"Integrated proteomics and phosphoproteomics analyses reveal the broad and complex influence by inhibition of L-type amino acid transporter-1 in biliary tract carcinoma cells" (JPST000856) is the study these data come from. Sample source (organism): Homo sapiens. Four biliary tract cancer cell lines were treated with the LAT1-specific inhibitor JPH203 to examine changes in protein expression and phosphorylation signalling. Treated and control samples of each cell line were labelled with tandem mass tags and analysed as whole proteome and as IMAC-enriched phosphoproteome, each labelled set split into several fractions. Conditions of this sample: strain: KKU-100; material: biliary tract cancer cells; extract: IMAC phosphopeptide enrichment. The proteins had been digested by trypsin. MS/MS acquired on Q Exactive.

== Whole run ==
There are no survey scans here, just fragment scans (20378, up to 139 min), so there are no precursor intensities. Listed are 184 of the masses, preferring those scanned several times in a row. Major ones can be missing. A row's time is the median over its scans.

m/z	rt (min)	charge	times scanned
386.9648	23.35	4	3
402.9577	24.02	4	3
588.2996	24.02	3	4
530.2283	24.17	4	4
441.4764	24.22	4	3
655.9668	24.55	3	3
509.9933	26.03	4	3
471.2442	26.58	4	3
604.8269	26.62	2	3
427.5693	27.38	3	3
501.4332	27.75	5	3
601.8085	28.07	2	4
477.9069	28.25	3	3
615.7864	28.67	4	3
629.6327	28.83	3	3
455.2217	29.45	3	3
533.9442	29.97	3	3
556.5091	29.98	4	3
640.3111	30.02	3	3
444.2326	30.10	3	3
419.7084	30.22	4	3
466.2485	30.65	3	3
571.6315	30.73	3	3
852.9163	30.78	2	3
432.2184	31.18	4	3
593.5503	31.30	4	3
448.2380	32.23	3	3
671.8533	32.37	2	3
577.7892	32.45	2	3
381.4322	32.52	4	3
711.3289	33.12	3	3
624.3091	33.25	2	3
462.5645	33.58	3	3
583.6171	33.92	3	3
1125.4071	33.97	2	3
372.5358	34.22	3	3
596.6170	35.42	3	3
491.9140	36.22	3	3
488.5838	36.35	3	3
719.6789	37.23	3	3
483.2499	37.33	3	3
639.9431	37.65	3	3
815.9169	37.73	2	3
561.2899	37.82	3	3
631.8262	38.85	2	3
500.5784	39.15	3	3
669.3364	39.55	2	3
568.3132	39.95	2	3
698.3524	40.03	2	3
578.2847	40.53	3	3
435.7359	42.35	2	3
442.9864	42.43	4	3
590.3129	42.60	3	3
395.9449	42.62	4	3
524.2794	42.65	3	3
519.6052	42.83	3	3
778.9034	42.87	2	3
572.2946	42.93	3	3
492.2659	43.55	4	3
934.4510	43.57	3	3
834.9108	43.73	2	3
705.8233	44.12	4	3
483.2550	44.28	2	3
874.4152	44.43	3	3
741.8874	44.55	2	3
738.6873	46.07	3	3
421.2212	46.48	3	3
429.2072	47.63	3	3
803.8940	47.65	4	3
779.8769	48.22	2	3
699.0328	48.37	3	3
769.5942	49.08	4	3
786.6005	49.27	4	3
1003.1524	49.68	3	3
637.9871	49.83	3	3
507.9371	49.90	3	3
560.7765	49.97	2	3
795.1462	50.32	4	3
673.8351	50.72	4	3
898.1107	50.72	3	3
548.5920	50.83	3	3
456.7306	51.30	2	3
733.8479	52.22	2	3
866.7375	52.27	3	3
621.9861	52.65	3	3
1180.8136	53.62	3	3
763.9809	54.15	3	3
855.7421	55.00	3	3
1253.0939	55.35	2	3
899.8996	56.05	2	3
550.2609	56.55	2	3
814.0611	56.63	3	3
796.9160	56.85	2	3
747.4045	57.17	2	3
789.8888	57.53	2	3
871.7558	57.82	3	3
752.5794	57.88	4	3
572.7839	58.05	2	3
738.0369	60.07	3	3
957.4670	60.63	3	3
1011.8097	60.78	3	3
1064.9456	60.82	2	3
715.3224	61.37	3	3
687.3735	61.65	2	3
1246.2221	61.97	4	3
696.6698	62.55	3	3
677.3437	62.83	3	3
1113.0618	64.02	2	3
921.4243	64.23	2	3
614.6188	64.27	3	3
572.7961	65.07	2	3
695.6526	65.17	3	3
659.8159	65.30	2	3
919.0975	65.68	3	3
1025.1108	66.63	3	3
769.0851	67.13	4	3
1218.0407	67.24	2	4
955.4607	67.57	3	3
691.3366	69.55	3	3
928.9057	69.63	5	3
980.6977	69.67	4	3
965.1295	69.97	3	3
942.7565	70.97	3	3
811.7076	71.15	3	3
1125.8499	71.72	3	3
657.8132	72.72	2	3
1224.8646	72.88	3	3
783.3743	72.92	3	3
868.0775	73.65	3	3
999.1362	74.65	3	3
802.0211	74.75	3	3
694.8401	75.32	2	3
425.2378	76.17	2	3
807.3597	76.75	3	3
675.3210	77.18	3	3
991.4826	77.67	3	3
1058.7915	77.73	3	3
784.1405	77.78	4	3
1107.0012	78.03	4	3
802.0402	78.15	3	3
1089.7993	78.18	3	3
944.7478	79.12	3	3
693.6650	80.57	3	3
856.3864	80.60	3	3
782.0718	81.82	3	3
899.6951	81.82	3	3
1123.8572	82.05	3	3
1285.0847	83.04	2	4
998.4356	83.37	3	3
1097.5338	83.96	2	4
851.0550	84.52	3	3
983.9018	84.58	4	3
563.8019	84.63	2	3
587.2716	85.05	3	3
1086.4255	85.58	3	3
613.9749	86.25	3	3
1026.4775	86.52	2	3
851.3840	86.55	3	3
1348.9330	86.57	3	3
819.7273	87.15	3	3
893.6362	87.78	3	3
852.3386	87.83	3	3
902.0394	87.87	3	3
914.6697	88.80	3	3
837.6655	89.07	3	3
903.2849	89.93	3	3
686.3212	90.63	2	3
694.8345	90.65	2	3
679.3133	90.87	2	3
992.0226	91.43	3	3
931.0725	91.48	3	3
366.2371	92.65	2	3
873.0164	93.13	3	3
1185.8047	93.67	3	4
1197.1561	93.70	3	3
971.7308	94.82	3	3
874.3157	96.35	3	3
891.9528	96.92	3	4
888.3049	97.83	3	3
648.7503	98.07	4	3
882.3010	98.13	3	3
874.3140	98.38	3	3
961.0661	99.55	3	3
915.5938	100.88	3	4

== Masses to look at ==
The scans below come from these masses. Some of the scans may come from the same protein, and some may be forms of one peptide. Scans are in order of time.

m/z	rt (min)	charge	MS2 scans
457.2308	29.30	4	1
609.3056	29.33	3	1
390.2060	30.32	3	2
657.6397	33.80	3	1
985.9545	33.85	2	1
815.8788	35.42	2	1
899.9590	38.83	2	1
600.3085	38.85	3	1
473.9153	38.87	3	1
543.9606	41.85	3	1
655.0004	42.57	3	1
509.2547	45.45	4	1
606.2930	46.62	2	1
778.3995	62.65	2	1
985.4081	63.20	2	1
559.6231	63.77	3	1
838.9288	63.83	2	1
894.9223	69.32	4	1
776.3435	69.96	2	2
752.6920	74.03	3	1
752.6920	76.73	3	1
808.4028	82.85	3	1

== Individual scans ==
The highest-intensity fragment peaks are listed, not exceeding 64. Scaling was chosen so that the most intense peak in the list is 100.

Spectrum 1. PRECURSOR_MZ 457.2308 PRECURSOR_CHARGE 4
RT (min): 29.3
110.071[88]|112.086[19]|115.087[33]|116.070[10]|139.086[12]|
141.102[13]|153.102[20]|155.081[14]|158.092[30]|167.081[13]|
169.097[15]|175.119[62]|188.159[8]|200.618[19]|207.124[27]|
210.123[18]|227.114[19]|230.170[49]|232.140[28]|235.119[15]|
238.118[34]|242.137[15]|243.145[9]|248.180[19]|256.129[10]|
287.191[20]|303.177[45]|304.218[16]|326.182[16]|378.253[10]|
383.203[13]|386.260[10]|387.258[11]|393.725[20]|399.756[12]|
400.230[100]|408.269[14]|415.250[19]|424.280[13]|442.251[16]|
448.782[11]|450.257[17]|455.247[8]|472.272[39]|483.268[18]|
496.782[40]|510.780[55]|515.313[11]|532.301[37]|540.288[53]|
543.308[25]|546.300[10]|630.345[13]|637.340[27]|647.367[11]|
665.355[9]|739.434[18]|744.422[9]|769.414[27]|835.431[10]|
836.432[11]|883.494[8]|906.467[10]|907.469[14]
Annotation: [(110.071, "imm H"), (112.086, "imm R-NH3"), (141.102, "int AP-CO"), (155.081, "int PG"), (158.092, "y1-NH3"), (169.097, "int AP"), (175.119, "y1"), (200.618, "y4²⁺"), (207.124, "int PH-CO"), (230.170, "tag ion"), (232.140, "y2"), (235.119, "int PH"), (242.137, "y5-H3PO4²⁺"), (287.191, "b1"), (303.177, "y3"), (383.203, "y4-NH3"), (387.258, "a2"), (393.725, "b6²⁺"), (400.230, "y4"), (415.250, "b2"), (442.251, "b7²⁺"), (455.247, "b3-NH3"), (472.272, "b3"), (483.268, "y5-H3PO4"), (510.780, "b8²⁺"), (515.313, "a4"), (540.288, "y6-H3PO4"), (543.308, "b4"), (546.300, "b9²⁺"), (630.345, "b5"), (637.340, "y7-H3PO4"), (769.414, "b6-NH3"), (883.494, "b7")]
Possible peptides:
- (tmt)-GQGASRPHAPGT(ph)PAGR (high)

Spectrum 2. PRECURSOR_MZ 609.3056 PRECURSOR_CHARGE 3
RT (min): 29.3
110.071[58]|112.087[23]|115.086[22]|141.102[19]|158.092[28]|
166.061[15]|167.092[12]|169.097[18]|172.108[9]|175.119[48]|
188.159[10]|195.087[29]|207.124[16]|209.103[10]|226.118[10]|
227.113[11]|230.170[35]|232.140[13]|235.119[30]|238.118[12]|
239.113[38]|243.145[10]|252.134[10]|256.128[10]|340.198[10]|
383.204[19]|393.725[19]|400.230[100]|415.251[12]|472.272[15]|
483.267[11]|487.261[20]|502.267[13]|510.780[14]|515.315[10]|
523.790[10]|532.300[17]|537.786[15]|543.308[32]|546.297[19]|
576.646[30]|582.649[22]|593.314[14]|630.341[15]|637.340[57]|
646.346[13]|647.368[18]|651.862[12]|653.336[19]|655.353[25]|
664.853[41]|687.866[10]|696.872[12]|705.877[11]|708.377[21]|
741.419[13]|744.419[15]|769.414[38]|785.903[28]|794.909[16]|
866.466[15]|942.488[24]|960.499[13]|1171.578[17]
Same neutral mass as scan 1, at another charge and at about the same time. Recurring here: that scan's b4, b5, b6²⁺, b8²⁺, b9²⁺, y1, y2 and y4.
Annotation: [(110.071, "imm H"), (112.087, "imm R-NH3"), (141.102, "int AP-CO"), (158.092, "y1-NH3"), (169.097, "int AP"), (175.119, "y1"), (207.124, "int PH-CO"), (209.103, "int HA"), (226.118, "int APG"), (230.170, "tag ion"), (232.140, "y2"), (235.119, "int PH"), (383.204, "y4-NH3"), (393.725, "b6²⁺"), (400.230, "y4"), (415.251, "b2"), (472.272, "b3"), (483.267, "y5-H3PO4"), (502.267, "b8-NH3²⁺"), (510.780, "b8²⁺"), (515.315, "a4"), (537.786, "b9-NH3²⁺"), (543.308, "b4"), (546.297, "b9²⁺"), (576.646, "precursor-H3PO4³⁺"), (593.314, "y12-H3PO4²⁺"), (630.341, "b5"), (637.340, "y7-H3PO4"), (664.853, "b12-H3PO4²⁺"), (708.377, "y8-H3PO4"), (769.414, "b6-NH3"), (866.466, "b7-NH3"), (942.488, "y10-H3PO4")]
Possible peptides:
- (tmt)-GQGASRPHAPGT(ph)PAGR (high)

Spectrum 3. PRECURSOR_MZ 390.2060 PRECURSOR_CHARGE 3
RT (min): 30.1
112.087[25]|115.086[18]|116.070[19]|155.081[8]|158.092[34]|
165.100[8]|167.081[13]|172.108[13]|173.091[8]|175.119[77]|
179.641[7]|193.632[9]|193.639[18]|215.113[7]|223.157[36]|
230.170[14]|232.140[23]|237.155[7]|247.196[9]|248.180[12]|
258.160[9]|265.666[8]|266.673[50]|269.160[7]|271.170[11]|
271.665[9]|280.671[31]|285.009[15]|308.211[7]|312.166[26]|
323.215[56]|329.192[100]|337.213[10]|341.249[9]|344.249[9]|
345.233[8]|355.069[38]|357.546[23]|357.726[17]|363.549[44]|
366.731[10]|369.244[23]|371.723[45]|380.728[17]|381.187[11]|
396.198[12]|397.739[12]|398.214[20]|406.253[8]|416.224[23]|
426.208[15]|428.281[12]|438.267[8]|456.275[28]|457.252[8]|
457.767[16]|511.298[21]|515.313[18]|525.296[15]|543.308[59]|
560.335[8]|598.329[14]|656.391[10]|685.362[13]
Annotation: [(112.087, "imm R-NH3"), (155.081, "int PG"), (158.092, "y1-NH3"), (165.100, "y3²⁺"), (175.119, "y1"), (193.639, "b1²⁺"), (215.113, "y2-NH3"), (230.170, "tag ion"), (232.140, "y2"), (237.155, "b2²⁺"), (271.665, "b3-H2O²⁺"), (280.671, "b3²⁺"), (312.166, "y3-NH3"), (329.192, "y3"), (337.213, "b4²⁺"), (357.546, "precursor-H3PO4³⁺"), (371.723, "b5-H3PO4²⁺"), (398.214, "y4-H3PO4"), (456.275, "b2-NH3"), (511.298, "y5-H3PO4"), (543.308, "b3-NH3"), (560.335, "b3"), (598.329, "y6-H3PO4"), (656.391, "b4-NH3"), (685.362, "y7-H3PO4")]
Possible peptides:
- (tmt)-RSSLS(ph)PGR (fairly high)
- (tmt)-SRSLS(ph)PGR (very low)

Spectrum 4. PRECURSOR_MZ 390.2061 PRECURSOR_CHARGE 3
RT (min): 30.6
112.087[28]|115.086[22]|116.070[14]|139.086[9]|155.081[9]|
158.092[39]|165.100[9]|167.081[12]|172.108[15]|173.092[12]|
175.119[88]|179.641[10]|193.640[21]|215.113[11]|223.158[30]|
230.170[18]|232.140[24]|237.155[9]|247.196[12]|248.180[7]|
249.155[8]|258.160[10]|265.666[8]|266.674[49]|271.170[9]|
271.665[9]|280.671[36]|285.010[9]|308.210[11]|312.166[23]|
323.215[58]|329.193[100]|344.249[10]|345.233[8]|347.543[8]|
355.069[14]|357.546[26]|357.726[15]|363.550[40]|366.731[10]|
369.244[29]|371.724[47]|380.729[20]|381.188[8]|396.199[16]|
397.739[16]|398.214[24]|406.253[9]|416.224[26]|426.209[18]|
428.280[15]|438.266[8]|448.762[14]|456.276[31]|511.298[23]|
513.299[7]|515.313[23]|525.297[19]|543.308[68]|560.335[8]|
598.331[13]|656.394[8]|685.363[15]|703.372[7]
Same precursor as scan 3. Recurring here: that scan's b1²⁺, b2²⁺, b3, b3²⁺, y1, y2, y3 and y3²⁺.
Annotation: [(112.087, "imm R-NH3"), (155.081, "int PG"), (158.092, "y1-NH3"), (165.100, "y3²⁺"), (175.119, "y1"), (193.640, "b1²⁺"), (215.113, "y2-NH3"), (230.170, "tag ion"), (232.140, "y2"), (237.155, "b2²⁺"), (271.665, "b3-H2O²⁺"), (280.671, "b3²⁺"), (312.166, "y3-NH3"), (329.193, "y3"), (357.546, "precursor-H3PO4³⁺"), (371.724, "b5-H3PO4²⁺"), (398.214, "y4-H3PO4"), (448.762, "b7-H3PO4²⁺"), (456.276, "b2-NH3"), (511.298, "y5-H3PO4"), (543.308, "b3-NH3"), (560.335, "b3"), (598.331, "y6-H3PO4"), (656.394, "b4-NH3"), (685.363, "y7-H3PO4")]
Possible peptides:
- (tmt)-RSSLS(ph)PGR (high)

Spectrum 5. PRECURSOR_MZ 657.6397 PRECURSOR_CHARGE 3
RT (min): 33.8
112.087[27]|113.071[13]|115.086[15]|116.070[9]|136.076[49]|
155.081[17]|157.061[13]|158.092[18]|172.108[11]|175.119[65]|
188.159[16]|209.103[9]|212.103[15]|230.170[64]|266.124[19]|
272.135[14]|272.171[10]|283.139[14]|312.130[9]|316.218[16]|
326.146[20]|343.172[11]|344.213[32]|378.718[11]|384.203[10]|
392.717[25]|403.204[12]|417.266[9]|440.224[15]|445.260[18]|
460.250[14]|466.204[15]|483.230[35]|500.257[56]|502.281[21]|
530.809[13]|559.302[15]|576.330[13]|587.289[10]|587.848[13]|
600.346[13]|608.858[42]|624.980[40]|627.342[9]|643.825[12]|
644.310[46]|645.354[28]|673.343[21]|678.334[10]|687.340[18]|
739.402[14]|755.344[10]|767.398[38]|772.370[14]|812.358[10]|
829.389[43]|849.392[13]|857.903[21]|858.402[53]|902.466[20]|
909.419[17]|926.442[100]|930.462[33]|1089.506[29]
Annotation: [(112.087, "imm R-NH3"), (136.076, "imm Y"), (155.081, "int PG"), (158.092, "y1-NH3"), (175.119, "y1"), (212.103, "int PGG"), (230.170, "tag ion"), (272.135, "y2-NH3"), (283.139, "int PGQ"), (316.218, "a1"), (326.146, "int PGGN"), (344.213, "b1"), (392.717, "b6-H3PO4²⁺"), (403.204, "y4"), (417.266, "a2"), (445.260, "b2"), (483.230, "y5-NH3"), (500.257, "y5"), (502.281, "b3"), (559.302, "b4"), (587.289, "y6"), (624.980, "precursor-H3PO4³⁺"), (643.825, "b11-H3PO4²⁺"), (644.310, "y7"), (687.340, "b12-H3PO4²⁺"), (755.344, "y8-NH3"), (772.370, "y8"), (812.358, "y9-NH3"), (829.389, "y9"), (909.419, "y10-NH3"), (926.442, "y10"), (1089.506, "y11")]
Possible peptides:
- (tmt)-NTGGS(ph)RYPGQGSPGGNR (high)

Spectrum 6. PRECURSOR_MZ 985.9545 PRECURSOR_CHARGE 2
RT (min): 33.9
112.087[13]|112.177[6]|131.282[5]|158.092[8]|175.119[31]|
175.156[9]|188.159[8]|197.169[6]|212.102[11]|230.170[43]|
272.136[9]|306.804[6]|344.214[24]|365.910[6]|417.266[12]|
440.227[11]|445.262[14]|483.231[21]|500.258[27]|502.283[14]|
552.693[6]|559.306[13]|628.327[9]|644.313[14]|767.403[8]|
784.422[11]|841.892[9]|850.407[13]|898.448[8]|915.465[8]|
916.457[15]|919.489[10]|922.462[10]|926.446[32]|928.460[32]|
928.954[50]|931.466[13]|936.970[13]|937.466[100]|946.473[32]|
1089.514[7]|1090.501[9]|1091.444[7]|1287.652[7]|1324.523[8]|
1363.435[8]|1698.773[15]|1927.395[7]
Same neutral mass as scan 5, in a different charge state and at about the same time. Shared peaks include scan 5's b2, b3, b4, y1, y5, y7, y10 and y11.
Annotation: [(112.087, "imm R-NH3"), (158.092, "y1-NH3"), (175.119, "y1"), (212.102, "int PGG"), (230.170, "tag ion"), (272.136, "y2-NH3"), (344.214, "b1"), (417.266, "a2"), (445.262, "b2"), (483.231, "y5-NH3"), (500.258, "y5"), (502.283, "b3"), (559.306, "b4"), (628.327, "b5-H3PO4"), (644.313, "y7"), (784.422, "b6-H3PO4"), (926.446, "y10"), (936.970, "precursor-H3PO4²⁺"), (1089.514, "y11")]
Possible peptides:
- (tmt)-NTGGS(ph)RYPGQGSPGGNR (high)

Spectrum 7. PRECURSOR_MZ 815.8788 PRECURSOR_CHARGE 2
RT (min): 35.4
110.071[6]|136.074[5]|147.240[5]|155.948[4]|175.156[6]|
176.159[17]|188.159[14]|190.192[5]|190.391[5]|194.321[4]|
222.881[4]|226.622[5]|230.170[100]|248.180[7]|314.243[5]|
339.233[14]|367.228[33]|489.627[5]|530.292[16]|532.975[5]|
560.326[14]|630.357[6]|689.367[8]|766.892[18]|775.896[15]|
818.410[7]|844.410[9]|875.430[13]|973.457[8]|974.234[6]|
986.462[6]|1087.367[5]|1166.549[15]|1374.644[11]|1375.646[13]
Annotation: [(110.071, "imm H"), (136.074, "imm Y"), (230.170, "tag ion"), (339.233, "a1"), (367.228, "b1"), (530.292, "b2"), (560.326, "y3-H3PO4"), (630.357, "a3"), (689.367, "y4-H3PO4"), (766.892, "precursor-H3PO4²⁺"), (818.410, "y5-H3PO4"), (844.410, "b5"), (875.430, "y6-H3PO4"), (973.457, "b6"), (1166.549, "y8-H3PO4")]
Possible peptides:
- (tmt)-HYQGEEK(tmt)S(ph)D (high)

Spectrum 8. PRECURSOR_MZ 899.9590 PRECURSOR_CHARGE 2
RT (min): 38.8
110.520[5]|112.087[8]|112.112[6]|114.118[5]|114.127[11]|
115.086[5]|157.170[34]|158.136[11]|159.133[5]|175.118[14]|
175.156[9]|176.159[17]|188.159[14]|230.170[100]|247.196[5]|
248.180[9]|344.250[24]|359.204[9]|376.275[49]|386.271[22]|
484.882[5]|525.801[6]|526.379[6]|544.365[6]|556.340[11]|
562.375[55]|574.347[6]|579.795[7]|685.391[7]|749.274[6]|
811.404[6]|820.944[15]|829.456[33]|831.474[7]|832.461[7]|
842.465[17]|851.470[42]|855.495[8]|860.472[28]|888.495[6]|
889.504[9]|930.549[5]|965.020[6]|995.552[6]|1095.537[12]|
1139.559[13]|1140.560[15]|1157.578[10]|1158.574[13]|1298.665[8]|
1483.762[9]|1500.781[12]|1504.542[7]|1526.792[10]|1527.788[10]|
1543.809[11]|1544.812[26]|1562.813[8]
Annotation: [(112.087, "imm R-NH3"), (230.170, "tag ion"), (376.275, "y1"), (386.271, "b1"), (544.365, "y3-H2O"), (556.340, "b3-H3PO4"), (562.375, "y3"), (831.474, "y6"), (888.495, "y7"), (1139.559, "b9-H3PO4"), (1140.560, "b9-H3PO4 13C")]
Possible peptides:
- (tmt)-RTS(ph)QEGPGDSVK(tmt) (medium)
- (tmt)-RT(ph)SQEGPGDSVK(tmt) (very low)

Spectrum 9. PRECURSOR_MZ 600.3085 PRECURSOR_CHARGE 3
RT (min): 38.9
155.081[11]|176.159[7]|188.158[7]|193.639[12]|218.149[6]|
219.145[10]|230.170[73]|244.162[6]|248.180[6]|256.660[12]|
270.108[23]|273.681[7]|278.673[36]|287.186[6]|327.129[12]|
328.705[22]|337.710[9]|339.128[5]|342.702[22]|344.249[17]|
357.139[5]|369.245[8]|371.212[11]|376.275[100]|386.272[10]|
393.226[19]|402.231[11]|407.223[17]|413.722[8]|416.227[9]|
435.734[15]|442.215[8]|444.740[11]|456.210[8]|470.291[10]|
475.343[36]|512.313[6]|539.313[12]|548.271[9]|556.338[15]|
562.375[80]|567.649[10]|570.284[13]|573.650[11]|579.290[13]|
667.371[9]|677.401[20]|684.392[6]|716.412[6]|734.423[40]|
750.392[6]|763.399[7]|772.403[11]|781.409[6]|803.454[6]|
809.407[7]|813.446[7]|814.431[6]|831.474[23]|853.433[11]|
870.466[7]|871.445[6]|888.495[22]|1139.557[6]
Annotation: [(155.081, "int GP"), (193.639, "b1²⁺"), (230.170, "tag ion"), (244.162, "b2²⁺"), (270.108, "int PGD"), (278.673, "b3-H3PO4²⁺"), (327.129, "int GPGD"), (342.702, "b4-H3PO4²⁺"), (357.139, "int PGDS"), (376.275, "y1"), (386.272, "b1"), (407.223, "b5-H3PO4²⁺"), (435.734, "b6-H3PO4²⁺"), (456.210, "b5²⁺"), (470.291, "b2-NH3"), (475.343, "y2"), (556.338, "b3-H3PO4"), (562.375, "y3"), (567.649, "precursor-H3PO4³⁺"), (570.284, "b9-H3PO4²⁺"), (677.401, "y4"), (684.392, "b4-H3PO4"), (716.412, "y5-H2O"), (734.423, "y5"), (813.446, "b5-H3PO4"), (831.474, "y6"), (870.466, "b6-H3PO4"), (888.495, "y7"), (1139.557, "b9-H3PO4")]
Possible peptides:
- (tmt)-RTS(ph)QEGPGDSVK(tmt) (high)

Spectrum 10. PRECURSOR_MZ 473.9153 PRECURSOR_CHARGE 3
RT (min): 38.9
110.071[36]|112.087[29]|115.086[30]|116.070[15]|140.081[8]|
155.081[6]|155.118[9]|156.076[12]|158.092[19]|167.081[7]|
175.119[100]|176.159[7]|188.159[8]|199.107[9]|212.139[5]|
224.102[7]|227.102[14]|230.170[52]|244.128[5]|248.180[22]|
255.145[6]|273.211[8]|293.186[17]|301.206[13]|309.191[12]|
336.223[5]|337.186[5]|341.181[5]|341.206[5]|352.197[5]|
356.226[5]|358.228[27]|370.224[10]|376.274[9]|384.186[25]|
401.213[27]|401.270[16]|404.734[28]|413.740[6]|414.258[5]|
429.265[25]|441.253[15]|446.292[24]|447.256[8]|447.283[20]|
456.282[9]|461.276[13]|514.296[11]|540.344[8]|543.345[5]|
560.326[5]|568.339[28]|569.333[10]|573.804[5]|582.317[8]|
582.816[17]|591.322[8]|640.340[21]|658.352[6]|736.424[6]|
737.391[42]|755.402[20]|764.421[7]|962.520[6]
Annotation: [(112.087, "imm R-NH3"), (155.081, "int PG"), (158.092, "y1-NH3"), (175.119, "y1"), (199.107, "int PE-CO"), (227.102, "int PE"), (230.170, "tag ion"), (273.211, "a1"), (293.186, "b4²⁺"), (301.206, "b1"), (358.228, "b2"), (370.224, "b6²⁺"), (384.186, "y3-NH3"), (401.213, "y3"), (401.270, "a3"), (404.734, "b7-H3PO4²⁺"), (429.265, "b3"), (441.253, "precursor-H3PO4³⁺"), (461.276, "b8-H3PO4²⁺"), (514.296, "y4"), (568.339, "b4-NH3"), (640.340, "y6-H3PO4"), (737.391, "y7-H3PO4")]
Possible peptides:
- (tmt)-AGARPGS(ph)LPER (high)

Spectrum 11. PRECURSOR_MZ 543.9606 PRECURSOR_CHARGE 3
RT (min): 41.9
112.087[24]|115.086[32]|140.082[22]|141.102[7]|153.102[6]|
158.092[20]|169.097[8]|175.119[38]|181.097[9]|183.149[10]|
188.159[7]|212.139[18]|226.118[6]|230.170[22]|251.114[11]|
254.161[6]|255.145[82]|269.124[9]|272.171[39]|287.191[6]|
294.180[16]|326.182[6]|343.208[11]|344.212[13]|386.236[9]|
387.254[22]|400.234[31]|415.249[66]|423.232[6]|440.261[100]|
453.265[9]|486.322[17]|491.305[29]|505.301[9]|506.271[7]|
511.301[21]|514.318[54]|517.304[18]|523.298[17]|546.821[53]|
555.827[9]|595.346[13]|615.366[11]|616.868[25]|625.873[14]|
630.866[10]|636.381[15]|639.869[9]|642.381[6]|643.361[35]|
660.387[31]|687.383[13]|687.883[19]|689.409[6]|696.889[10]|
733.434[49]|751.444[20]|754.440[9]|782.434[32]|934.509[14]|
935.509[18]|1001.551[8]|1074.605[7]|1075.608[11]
Annotation: [(112.087, "imm R-NH3"), (141.102, "int PA-CO"), (158.092, "y1-NH3"), (169.097, "int PA"), (175.119, "y1"), (230.170, "tag ion"), (254.161, "y2-H2O"), (255.145, "y2-NH3"), (272.171, "y2"), (287.191, "b1"), (326.182, "y3-NH3"), (343.208, "y3"), (344.212, "b2"), (387.254, "a3"), (400.234, "b6²⁺"), (415.249, "b3"), (423.232, "y4-NH3"), (440.261, "y4"), (486.322, "a4"), (505.301, "b8²⁺"), (511.301, "precursor-H3PO4³⁺"), (514.318, "b4"), (523.298, "y5-H3PO4"), (546.821, "b9-H3PO4²⁺"), (595.346, "b10-H3PO4²⁺"), (615.366, "a5"), (630.866, "b11-H3PO4²⁺"), (636.381, "y6-H3PO4"), (643.361, "b5"), (733.434, "y7-H3PO4"), (782.434, "b6-NH3")]
Possible peptides:
- (tmt)-GGAVERPLT(ph)PAPR (high)

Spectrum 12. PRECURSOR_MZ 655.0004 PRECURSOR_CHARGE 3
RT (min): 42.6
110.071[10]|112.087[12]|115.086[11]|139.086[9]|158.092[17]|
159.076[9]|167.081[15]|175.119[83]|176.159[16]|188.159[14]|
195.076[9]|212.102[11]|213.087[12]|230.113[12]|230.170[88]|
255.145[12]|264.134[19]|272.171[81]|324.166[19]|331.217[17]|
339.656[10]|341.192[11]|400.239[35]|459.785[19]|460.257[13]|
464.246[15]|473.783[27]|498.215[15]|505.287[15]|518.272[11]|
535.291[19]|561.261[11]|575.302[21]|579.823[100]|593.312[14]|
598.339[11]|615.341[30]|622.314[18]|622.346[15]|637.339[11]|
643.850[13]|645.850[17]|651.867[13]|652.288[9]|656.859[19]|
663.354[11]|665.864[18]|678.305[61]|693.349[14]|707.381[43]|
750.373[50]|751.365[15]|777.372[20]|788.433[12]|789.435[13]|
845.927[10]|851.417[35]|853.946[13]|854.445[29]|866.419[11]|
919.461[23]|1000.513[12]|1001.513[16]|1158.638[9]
Annotation: [(112.087, "imm R-NH3"), (158.092, "y1-NH3"), (175.119, "y1"), (230.170, "tag ion"), (255.145, "y2-NH3"), (272.171, "y2"), (331.217, "b1"), (341.192, "y3-H3PO4"), (460.257, "b2"), (473.783, "b4²⁺"), (579.823, "b6²⁺"), (615.341, "b7²⁺"), (622.346, "precursor-H3PO4³⁺"), (656.859, "b8-H2O²⁺"), (665.864, "b8²⁺"), (707.381, "y7-H3PO4"), (919.461, "y9-H3PO4"), (1158.638, "b6")]
Possible peptides:
- (tmt)-TEK(tmt)EPDATPPS(ph)PR (fairly high)

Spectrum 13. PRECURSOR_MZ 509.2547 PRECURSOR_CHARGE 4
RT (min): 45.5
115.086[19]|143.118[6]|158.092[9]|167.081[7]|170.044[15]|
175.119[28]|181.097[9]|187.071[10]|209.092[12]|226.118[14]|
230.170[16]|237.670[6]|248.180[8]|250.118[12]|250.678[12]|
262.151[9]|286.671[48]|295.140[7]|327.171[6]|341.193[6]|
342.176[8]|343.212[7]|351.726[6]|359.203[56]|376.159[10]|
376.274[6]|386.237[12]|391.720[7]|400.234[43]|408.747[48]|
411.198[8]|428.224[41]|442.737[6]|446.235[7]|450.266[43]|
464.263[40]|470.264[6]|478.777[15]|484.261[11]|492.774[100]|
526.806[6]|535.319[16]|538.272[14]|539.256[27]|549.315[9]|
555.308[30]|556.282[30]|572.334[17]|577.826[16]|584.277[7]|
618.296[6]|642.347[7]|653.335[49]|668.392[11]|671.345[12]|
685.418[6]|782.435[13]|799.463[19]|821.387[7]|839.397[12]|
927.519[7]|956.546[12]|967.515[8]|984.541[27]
Annotation: [(158.092, "y1-NH3"), (175.119, "y1"), (187.071, "int AD"), (226.118, "int PQ"), (230.170, "tag ion"), (262.151, "y2"), (286.671, "b3²⁺"), (327.171, "y6-H3PO4²⁺"), (341.193, "y3-H2O"), (342.176, "y3-NH3"), (343.212, "b4²⁺"), (359.203, "y3"), (376.159, "y6²⁺"), (391.720, "b5-NH3²⁺"), (400.234, "b5²⁺"), (428.224, "y4-H3PO4"), (464.263, "b6²⁺"), (484.261, "b7-NH3²⁺"), (492.774, "b7²⁺"), (549.315, "b8²⁺"), (555.308, "b3-NH3"), (556.282, "y5-H3PO4"), (572.334, "b3"), (577.826, "b9²⁺"), (642.347, "b10²⁺"), (653.335, "y6-H3PO4"), (668.392, "b4-NH3"), (685.418, "b4"), (782.435, "b5-NH3"), (799.463, "b5"), (839.397, "y8-H3PO4"), (927.519, "b6"), (956.546, "a7"), (967.515, "b7-NH3"), (984.541, "b7")]
Possible peptides:
- (tmt)-RADLNQGIGEPQS(ph)PSR (high)

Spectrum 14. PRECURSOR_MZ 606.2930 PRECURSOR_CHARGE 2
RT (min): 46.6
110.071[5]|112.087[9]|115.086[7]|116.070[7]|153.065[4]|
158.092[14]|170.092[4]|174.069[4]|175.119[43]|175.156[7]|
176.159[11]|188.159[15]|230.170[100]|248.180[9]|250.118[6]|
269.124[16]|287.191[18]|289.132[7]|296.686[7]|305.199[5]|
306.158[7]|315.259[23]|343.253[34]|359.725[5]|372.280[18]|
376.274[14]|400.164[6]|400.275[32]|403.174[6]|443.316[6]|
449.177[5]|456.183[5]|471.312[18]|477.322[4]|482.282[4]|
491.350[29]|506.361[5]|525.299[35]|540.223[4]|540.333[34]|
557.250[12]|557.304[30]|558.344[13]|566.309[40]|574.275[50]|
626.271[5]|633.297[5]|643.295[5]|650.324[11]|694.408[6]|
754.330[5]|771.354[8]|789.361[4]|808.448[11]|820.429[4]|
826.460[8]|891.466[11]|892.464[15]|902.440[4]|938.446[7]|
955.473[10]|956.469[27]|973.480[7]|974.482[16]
Annotation: [(112.087, "imm R-NH3"), (158.092, "y1-NH3"), (175.119, "y1"), (230.170, "tag ion"), (269.124, "int PGN"), (289.132, "y2-NH3"), (306.158, "y2"), (315.259, "a1"), (343.253, "b1"), (400.164, "int PGNM"), (403.174, "y3-NH3"), (443.316, "a2"), (471.312, "b2"), (540.333, "b3-H3PO4"), (557.250, "y5-NH3"), (557.304, "precursor-H3PO4²⁺"), (574.275, "y5"), (643.295, "y6-H3PO4"), (694.408, "b5-H3PO4"), (771.354, "y7-H3PO4"), (808.448, "b6-H3PO4")]
Possible peptides:
- (tmt)-LQS(ph)PGNMR (high)

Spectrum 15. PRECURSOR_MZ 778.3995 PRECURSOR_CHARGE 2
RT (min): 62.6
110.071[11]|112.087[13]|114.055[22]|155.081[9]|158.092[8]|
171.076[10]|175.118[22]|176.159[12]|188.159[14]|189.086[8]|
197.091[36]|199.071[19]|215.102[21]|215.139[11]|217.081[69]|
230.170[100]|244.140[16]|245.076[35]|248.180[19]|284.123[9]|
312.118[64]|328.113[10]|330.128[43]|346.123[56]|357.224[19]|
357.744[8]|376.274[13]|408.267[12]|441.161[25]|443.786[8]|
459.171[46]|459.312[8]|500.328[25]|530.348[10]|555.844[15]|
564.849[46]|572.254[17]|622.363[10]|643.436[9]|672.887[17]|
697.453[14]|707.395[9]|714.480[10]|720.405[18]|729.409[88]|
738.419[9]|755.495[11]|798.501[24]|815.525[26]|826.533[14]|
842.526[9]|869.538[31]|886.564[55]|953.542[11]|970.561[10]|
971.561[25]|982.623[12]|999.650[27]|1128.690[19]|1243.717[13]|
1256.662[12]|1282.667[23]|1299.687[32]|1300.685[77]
Annotation: [(112.087, "imm R-NH3"), (114.055, "b1"), (158.092, "y1-NH3"), (175.118, "y1"), (189.086, "int TD-CO"), (197.091, "b2-H2O"), (199.071, "int TD-H2O"), (215.102, "b2"), (217.081, "int TD"), (230.170, "tag ion"), (244.140, "y2-H3PO4"), (245.076, "int DE"), (312.118, "b3-H2O"), (328.113, "int TDE-H2O"), (330.128, "b3"), (346.123, "int TDE"), (357.224, "y3-H3PO4"), (408.267, "y5-H3PO4²⁺"), (441.161, "b4-H2O"), (443.786, "y6-H3PO4²⁺"), (459.171, "b4"), (459.312, "int TK(tmt)"), (500.328, "y7-H3PO4²⁺"), (530.348, "int ATK(tmt)"), (564.849, "y8-H3PO4²⁺"), (572.254, "b5"), (622.363, "y9-H3PO4²⁺"), (643.436, "int LATK(tmt)"), (672.887, "y10-H3PO4²⁺"), (714.480, "y4-H3PO4"), (729.409, "precursor-H3PO4²⁺"), (815.525, "y5-H3PO4"), (886.564, "y6-H3PO4"), (999.650, "y7-H3PO4"), (1128.690, "y8-H3PO4"), (1243.717, "y9-H3PO4")]
Possible peptides:
- (ac)-ATDELATK(tmt)LS(ph)R (high)

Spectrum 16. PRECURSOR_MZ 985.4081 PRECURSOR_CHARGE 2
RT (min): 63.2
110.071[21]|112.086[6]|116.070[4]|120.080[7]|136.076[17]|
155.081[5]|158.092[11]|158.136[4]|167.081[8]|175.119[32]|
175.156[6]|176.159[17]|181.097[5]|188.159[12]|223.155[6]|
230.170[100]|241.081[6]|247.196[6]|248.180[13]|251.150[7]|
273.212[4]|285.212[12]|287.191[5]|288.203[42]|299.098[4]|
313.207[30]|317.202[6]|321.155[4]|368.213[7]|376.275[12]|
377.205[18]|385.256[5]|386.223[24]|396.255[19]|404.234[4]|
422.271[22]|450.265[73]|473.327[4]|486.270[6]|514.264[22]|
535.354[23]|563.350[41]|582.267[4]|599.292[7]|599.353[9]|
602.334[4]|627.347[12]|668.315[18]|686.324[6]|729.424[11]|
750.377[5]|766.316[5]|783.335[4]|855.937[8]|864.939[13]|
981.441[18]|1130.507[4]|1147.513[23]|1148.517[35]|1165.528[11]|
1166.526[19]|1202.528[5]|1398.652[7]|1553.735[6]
Annotation: [(110.071, "imm H"), (112.086, "imm R-NH3"), (120.080, "imm F"), (136.076, "imm Y"), (158.092, "y1-NH3"), (175.119, "y1"), (230.170, "tag ion"), (321.155, "y2-NH3"), (377.205, "b1"), (450.265, "b2-CH4SO"), (486.270, "a2"), (514.264, "b2"), (563.350, "b3-CH4SO"), (582.267, "y4-NH3"), (599.292, "y4"), (599.353, "a3"), (627.347, "b3"), (668.315, "y5-H3PO4"), (783.335, "y6-H3PO4"), (981.441, "y8-H3PO4")]
Possible peptides:
- (tmt)-M(ox)HLPS(ph)PTDS(ph)NFYR (fairly high)
- (tmt)-M(ox)HLPS(ph)PT(ph)DSNFYR (very low)

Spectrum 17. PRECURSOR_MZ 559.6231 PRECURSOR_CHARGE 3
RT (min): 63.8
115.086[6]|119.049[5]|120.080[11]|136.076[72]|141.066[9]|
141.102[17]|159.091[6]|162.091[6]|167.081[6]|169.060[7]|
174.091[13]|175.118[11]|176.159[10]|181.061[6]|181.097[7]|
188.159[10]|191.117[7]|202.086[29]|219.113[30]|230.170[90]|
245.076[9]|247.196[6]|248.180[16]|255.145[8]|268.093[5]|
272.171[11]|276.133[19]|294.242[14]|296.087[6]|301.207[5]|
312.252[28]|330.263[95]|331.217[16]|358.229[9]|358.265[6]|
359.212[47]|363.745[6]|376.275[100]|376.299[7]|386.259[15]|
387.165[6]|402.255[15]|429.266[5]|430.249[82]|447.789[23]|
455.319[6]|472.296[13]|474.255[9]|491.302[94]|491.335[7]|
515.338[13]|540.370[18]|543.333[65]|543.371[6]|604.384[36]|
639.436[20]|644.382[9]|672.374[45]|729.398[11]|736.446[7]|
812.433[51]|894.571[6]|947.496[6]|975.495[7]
Annotation: [(136.076, "imm Y"), (230.170, "tag ion"), (331.217, "a1"), (358.265, "y1-H2O"), (359.212, "b1"), (376.275, "y1"), (402.255, "a2"), (430.249, "b2"), (491.302, "y2"), (515.338, "a3"), (543.333, "b3"), (604.384, "y3"), (644.382, "a4"), (672.374, "b4"), (729.398, "b5"), (812.433, "b6-H3PO4"), (975.495, "b7-H3PO4")]
Possible peptides:
- (tmt)-EAIEGT(ph)YIDK(tmt) (fairly high)

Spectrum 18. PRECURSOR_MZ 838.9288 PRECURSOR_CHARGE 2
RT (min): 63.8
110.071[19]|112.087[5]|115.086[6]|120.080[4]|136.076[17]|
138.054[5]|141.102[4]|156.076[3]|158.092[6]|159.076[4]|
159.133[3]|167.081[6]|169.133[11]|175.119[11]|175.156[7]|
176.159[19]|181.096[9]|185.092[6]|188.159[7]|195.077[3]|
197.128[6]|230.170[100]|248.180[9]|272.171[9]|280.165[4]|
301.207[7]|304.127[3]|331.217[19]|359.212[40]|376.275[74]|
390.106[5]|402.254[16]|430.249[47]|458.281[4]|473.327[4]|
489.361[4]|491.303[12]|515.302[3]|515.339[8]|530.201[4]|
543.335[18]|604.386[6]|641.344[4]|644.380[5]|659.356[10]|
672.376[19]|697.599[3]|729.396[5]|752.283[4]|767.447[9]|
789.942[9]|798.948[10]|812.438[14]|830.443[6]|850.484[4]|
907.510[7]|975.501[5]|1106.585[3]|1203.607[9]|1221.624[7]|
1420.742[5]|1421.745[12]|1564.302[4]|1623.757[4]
Same neutral mass as scan 17, at another charge and at about the same time. Shared peaks include that scan's b1, b2, b3, b4, b5, y1, y2 and y3.
Annotation: [(136.076, "imm Y"), (230.170, "tag ion"), (331.217, "a1"), (359.212, "b1"), (376.275, "y1"), (402.254, "a2"), (430.249, "b2"), (491.303, "y2"), (515.339, "a3"), (543.335, "b3"), (604.386, "y3"), (644.380, "a4"), (672.376, "b4"), (729.396, "b5"), (767.447, "y4"), (789.942, "precursor-H3PO4²⁺"), (812.438, "b6-H3PO4"), (850.484, "y5-H3PO4"), (907.510, "y6-H3PO4"), (975.501, "b7-H3PO4"), (1203.607, "b9-H3PO4")]
Possible peptides:
- (tmt)-EAIEGT(ph)YIDK(tmt) (high)

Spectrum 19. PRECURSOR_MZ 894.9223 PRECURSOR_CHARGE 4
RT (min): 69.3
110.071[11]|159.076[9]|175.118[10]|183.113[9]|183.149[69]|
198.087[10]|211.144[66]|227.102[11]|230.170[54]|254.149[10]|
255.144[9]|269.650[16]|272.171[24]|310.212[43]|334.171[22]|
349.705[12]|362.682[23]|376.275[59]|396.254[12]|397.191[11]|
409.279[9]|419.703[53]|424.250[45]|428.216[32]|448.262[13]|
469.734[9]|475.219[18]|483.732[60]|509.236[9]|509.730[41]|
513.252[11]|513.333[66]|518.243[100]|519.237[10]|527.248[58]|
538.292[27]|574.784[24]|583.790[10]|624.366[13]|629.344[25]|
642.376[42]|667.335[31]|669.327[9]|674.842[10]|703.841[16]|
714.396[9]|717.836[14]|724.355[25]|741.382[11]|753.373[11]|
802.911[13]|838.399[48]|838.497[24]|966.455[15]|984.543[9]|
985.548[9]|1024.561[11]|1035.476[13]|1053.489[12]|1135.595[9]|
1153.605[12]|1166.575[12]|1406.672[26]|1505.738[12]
Annotation: [(110.071, "imm H"), (183.149, "int PI-CO"), (211.144, "int PI"), (227.102, "int EP"), (230.170, "tag ion"), (254.149, "int GPV"), (269.650, "b3²⁺"), (310.212, "int PIV"), (334.171, "b4²⁺"), (362.682, "b5²⁺"), (376.275, "y1"), (396.254, "a2"), (409.279, "int PIVV"), (419.703, "b6²⁺"), (424.250, "b2"), (448.262, "y6²⁺"), (475.219, "b7-NH3²⁺"), (483.732, "b7²⁺"), (513.333, "y2"), (518.243, "b8-H2O²⁺"), (527.248, "b8²⁺"), (538.292, "b3"), (574.784, "b9-H2O²⁺"), (583.790, "b9²⁺"), (624.366, "y3-H2O"), (642.376, "y3"), (667.335, "b4"), (669.327, "y10-H3PO4²⁺"), (674.842, "b11-H3PO4²⁺"), (724.355, "b5"), (838.399, "b6"), (838.497, "y5"), (966.455, "b7"), (1024.561, "y7"), (1035.476, "b8-H2O"), (1053.489, "b8"), (1135.595, "y8-H2O"), (1153.605, "y8"), (1166.575, "b9"), (1406.672, "y24-H3PO4²⁺")]
Possible peptides:
- (tmt)-GHNEGNQSLIS(ph)AEPIVVSS(ph)DEEGPVEHK(tmt) (medium)
- (tmt)-GHNEGNQSLIS(ph)AEPIVVS(ph)SDEEGPVEHK(tmt) (very low)
- (tmt)-GHNEGNQSLISAEPIVVS(ph)S(ph)DEEGPVEHK(tmt) (very low)

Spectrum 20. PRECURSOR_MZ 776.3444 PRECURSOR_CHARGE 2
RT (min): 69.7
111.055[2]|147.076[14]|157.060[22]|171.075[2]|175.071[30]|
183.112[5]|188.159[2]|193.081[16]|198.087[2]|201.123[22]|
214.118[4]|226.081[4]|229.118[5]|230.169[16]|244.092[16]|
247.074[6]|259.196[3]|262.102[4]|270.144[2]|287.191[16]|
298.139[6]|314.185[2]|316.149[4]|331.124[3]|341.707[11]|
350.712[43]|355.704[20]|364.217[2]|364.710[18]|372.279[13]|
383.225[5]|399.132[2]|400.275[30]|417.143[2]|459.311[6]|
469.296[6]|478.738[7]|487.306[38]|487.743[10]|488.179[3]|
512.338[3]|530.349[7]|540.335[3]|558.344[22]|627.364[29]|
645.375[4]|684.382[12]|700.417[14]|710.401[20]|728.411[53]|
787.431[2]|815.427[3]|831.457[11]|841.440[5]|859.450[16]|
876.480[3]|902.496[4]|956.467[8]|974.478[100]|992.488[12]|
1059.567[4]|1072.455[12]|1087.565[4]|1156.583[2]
Annotation: [(175.071, "y2-H2O"), (183.112, "int LS-H2O"), (193.081, "y2"), (201.123, "int LS"), (229.118, "int DL"), (230.169, "tag ion"), (247.074, "int MD"), (259.196, "a1"), (262.102, "y3-H2O"), (287.191, "b1"), (298.139, "int DLS-H2O"), (316.149, "int DLS"), (372.279, "a2"), (400.275, "b2"), (459.311, "a3"), (469.296, "b3-H2O"), (487.306, "b3"), (530.349, "a4"), (540.335, "b4-H2O"), (558.344, "b4"), (627.364, "b5-H2O"), (645.375, "b5"), (728.411, "b6-H3PO4"), (859.450, "b7-H3PO4"), (974.478, "b8-H3PO4"), (1072.455, "b8"), (1087.565, "b9-H3PO4")]
Possible peptides:
- (tmt)-GLSAST(ph)MDLSSSS (medium)
- (tmt)-GLSAS(ph)TMDLSSSS (very low)

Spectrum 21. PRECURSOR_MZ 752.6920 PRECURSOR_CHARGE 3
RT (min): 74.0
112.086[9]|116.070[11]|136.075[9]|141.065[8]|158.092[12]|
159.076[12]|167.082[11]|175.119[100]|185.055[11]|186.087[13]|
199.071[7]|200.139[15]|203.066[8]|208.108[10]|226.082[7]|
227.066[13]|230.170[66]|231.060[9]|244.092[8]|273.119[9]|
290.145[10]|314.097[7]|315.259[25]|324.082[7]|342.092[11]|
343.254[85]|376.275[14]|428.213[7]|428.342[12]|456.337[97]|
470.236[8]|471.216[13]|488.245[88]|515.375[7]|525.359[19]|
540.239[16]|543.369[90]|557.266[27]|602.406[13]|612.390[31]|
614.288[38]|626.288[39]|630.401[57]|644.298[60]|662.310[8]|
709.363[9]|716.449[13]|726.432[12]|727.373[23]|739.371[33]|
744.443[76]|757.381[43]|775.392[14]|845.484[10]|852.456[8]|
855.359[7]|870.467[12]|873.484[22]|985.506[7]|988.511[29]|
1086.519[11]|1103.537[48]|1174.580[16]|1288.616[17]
Annotation: [(112.086, "imm R-NH3"), (158.092, "y1-NH3"), (175.119, "y1"), (186.087, "int AN"), (203.066, "int DD-CO"), (226.082, "int NE-H2O"), (230.170, "tag ion"), (231.060, "int DD"), (244.092, "int NE"), (273.119, "y2-NH3"), (290.145, "y2"), (315.259, "a1"), (343.254, "b1"), (428.342, "a2"), (456.337, "b2"), (470.236, "y4-H2O"), (471.216, "y4-NH3"), (488.245, "y4"), (515.375, "a3"), (525.359, "b3-H2O"), (543.369, "b3"), (557.266, "y5-H3PO4"), (602.406, "a4"), (612.390, "b4-H2O"), (630.401, "b4"), (644.298, "y6-H3PO4"), (716.449, "a5"), (726.432, "b5-H2O"), (744.443, "b5"), (757.381, "y7-H3PO4"), (855.359, "y7"), (870.467, "y8-H3PO4"), (873.484, "b6"), (988.511, "b7"), (1086.519, "b8-NH3"), (1103.537, "b8"), (1174.580, "b9"), (1288.616, "b10")]
Possible peptides:
- (tmt)-LLSSNEDDANILSS(ph)PTDR (high)

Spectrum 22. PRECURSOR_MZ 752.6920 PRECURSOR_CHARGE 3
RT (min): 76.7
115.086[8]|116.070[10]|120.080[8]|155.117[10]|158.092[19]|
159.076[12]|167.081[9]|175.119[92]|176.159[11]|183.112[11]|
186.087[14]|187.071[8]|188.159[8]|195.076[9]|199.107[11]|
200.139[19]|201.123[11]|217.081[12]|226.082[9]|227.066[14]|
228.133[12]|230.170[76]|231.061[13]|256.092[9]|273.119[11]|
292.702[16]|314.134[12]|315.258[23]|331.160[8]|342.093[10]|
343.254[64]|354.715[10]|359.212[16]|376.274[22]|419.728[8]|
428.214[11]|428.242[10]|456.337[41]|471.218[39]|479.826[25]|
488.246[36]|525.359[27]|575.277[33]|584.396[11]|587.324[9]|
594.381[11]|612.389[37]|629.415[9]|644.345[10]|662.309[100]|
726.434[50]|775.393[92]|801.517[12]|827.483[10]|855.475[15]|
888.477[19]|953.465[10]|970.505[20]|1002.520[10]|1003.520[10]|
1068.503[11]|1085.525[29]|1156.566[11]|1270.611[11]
Same precursor as scan 21, but 3 min later. A modification may sit on another residue here, which would move the fragments between the two sites. Recurring here: scan 21's b1, b2, y1 and y4.
Annotation: [(158.092, "y1-NH3"), (159.076, "int DA-CO"), (175.119, "y1"), (183.112, "int LS-H2O"), (186.087, "int AN"), (187.071, "int DA"), (199.107, "int PT"), (200.139, "int NI-CO"), (201.123, "int LS"), (217.081, "int TD"), (228.133, "int NI"), (230.170, "tag ion"), (231.061, "int DD"), (273.119, "y2-NH3"), (314.134, "int PTD"), (315.258, "a1"), (343.254, "b1"), (456.337, "b2"), (471.218, "y4-NH3"), (488.246, "y4"), (525.359, "b3-H3PO4"), (575.277, "y5"), (612.389, "b4-H3PO4"), (662.309, "y6"), (726.434, "b5-H3PO4"), (775.393, "y7"), (855.475, "b6-H3PO4"), (888.477, "y8"), (970.505, "b7-H3PO4"), (1002.520, "y9"), (1003.520, "y9 13C"), (1085.525, "b8-H3PO4"), (1156.566, "b9-H3PO4"), (1270.611, "b10-H3PO4")]
Possible peptides:
- (tmt)-LLS(ph)SNEDDANILSSPTDR (medium)
- (tmt)-LLSS(ph)NEDDANILSSPTDR (very low)

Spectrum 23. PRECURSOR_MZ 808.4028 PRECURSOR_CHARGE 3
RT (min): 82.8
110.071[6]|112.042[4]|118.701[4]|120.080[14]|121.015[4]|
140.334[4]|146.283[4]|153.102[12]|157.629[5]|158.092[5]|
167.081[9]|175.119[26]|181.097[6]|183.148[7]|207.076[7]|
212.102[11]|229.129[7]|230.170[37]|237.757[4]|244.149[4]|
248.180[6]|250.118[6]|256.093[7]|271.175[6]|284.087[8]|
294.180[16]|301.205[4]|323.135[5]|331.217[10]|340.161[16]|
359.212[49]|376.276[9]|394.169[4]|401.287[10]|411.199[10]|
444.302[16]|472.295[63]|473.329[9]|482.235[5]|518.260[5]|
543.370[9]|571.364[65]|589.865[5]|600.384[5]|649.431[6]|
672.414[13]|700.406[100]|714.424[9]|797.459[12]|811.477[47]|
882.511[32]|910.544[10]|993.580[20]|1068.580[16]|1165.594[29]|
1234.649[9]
Annotation: [(158.092, "y1-NH3"), (175.119, "y1"), (212.102, "int PN"), (230.170, "tag ion"), (271.175, "y2-NH3"), (331.217, "a1"), (340.161, "int PNQ"), (359.212, "b1"), (401.287, "y3"), (411.199, "int APNQ"), (444.302, "a2"), (472.295, "b2"), (543.370, "a3"), (571.364, "b3"), (600.384, "y5"), (672.414, "a4"), (700.406, "b4"), (714.424, "y6"), (797.459, "b5"), (811.477, "y7"), (882.511, "y8"), (910.544, "b6"), (993.580, "b7-H3PO4"), (1068.580, "y10"), (1234.649, "y12-H3PO4")]
Possible peptides:
- (tmt)-ELVEPLT(ph)PS(ph)GEAPNQALLR (high)

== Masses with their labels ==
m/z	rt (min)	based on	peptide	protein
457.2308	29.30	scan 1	(tmt)-GQGASRPHAPGT(ph)PAGR	DDX54
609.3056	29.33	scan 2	(tmt)-GQGASRPHAPGT(ph)PAGR	DDX54
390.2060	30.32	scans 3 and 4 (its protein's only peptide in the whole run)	(tmt)-RSSLS(ph)PGR	DDX23 (rests on one peptide)
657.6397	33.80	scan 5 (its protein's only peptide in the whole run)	(tmt)-NTGGS(ph)RYPGQGSPGGNR	PRNP (rests on one peptide)
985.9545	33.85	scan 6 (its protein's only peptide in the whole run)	(tmt)-NTGGS(ph)RYPGQGSPGGNR	PRNP (rests on one peptide)
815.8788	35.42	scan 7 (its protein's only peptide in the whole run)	(tmt)-HYQGEEK(tmt)S(ph)D	GTF2F2 (rests on one peptide)
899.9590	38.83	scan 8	(tmt)-RTS(ph)QEGPGDSVK(tmt) (site uncertain)	KLC4
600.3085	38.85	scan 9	(tmt)-RTS(ph)QEGPGDSVK(tmt)	KLC4
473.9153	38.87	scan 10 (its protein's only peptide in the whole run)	(tmt)-AGARPGS(ph)LPER	KIF7 (rests on one peptide)
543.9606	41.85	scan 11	(tmt)-GGAVERPLT(ph)PAPR	TNRC18
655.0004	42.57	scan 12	(tmt)-TEK(tmt)EPDATPPS(ph)PR	ERCC5
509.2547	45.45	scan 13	(tmt)-RADLNQGIGEPQS(ph)PSR	EFHD2
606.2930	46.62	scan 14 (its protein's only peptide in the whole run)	(tmt)-LQS(ph)PGNMR	POLR1E (rests on one peptide)
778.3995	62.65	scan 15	(ac)-ATDELATK(tmt)LS(ph)R	EFHD2
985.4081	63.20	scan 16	(tmt)-M(ox)HLPS(ph)PTDS(ph)NFYR (site uncertain)	EGFR
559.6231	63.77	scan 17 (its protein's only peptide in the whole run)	(tmt)-EAIEGT(ph)YIDK(tmt)	RPS11 (rests on one peptide)
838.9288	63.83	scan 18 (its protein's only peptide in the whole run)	(tmt)-EAIEGT(ph)YIDK(tmt)	RPS11 (rests on one peptide)
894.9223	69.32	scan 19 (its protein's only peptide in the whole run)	(tmt)-GHNEGNQSLIS(ph)AEPIVVSS(ph)DEEGPVEHK(tmt) (site uncertain)	SENP7 (rests on one peptide)
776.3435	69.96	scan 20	(tmt)-GLSAST(ph)MDLSSSS (site uncertain)	KLC4
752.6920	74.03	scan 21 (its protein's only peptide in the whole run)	(tmt)-LLSSNEDDANILSS(ph)PTDR	MED24 (rests on one peptide)
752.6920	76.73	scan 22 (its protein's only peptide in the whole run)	(tmt)-LLS(ph)SNEDDANILSSPTDR (site uncertain)	MED24 (rests on one peptide)
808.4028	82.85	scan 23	(tmt)-ELVEPLT(ph)PS(ph)GEAPNQALLR	EGFR

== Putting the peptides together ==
- Scans 8, 9 and 20: 2 peptides of Kinesin light chain 4 (KLC4, Q9NSK0). These scans cover residues 517-528 and 607-619 of its 619 residues.
- Scans 13 and 15: 2 peptides of EF-hand domain-containing protein D2 (EFHD2, Q96C19). These scans cover residues 2-12 and 62-77 of its 240 residues.
- Scans 16 and 23: 2 peptides of Epidermal growth factor receptor (EGFR, P00533). These scans cover residues 687-705 and 987-999 of its 1210 residues.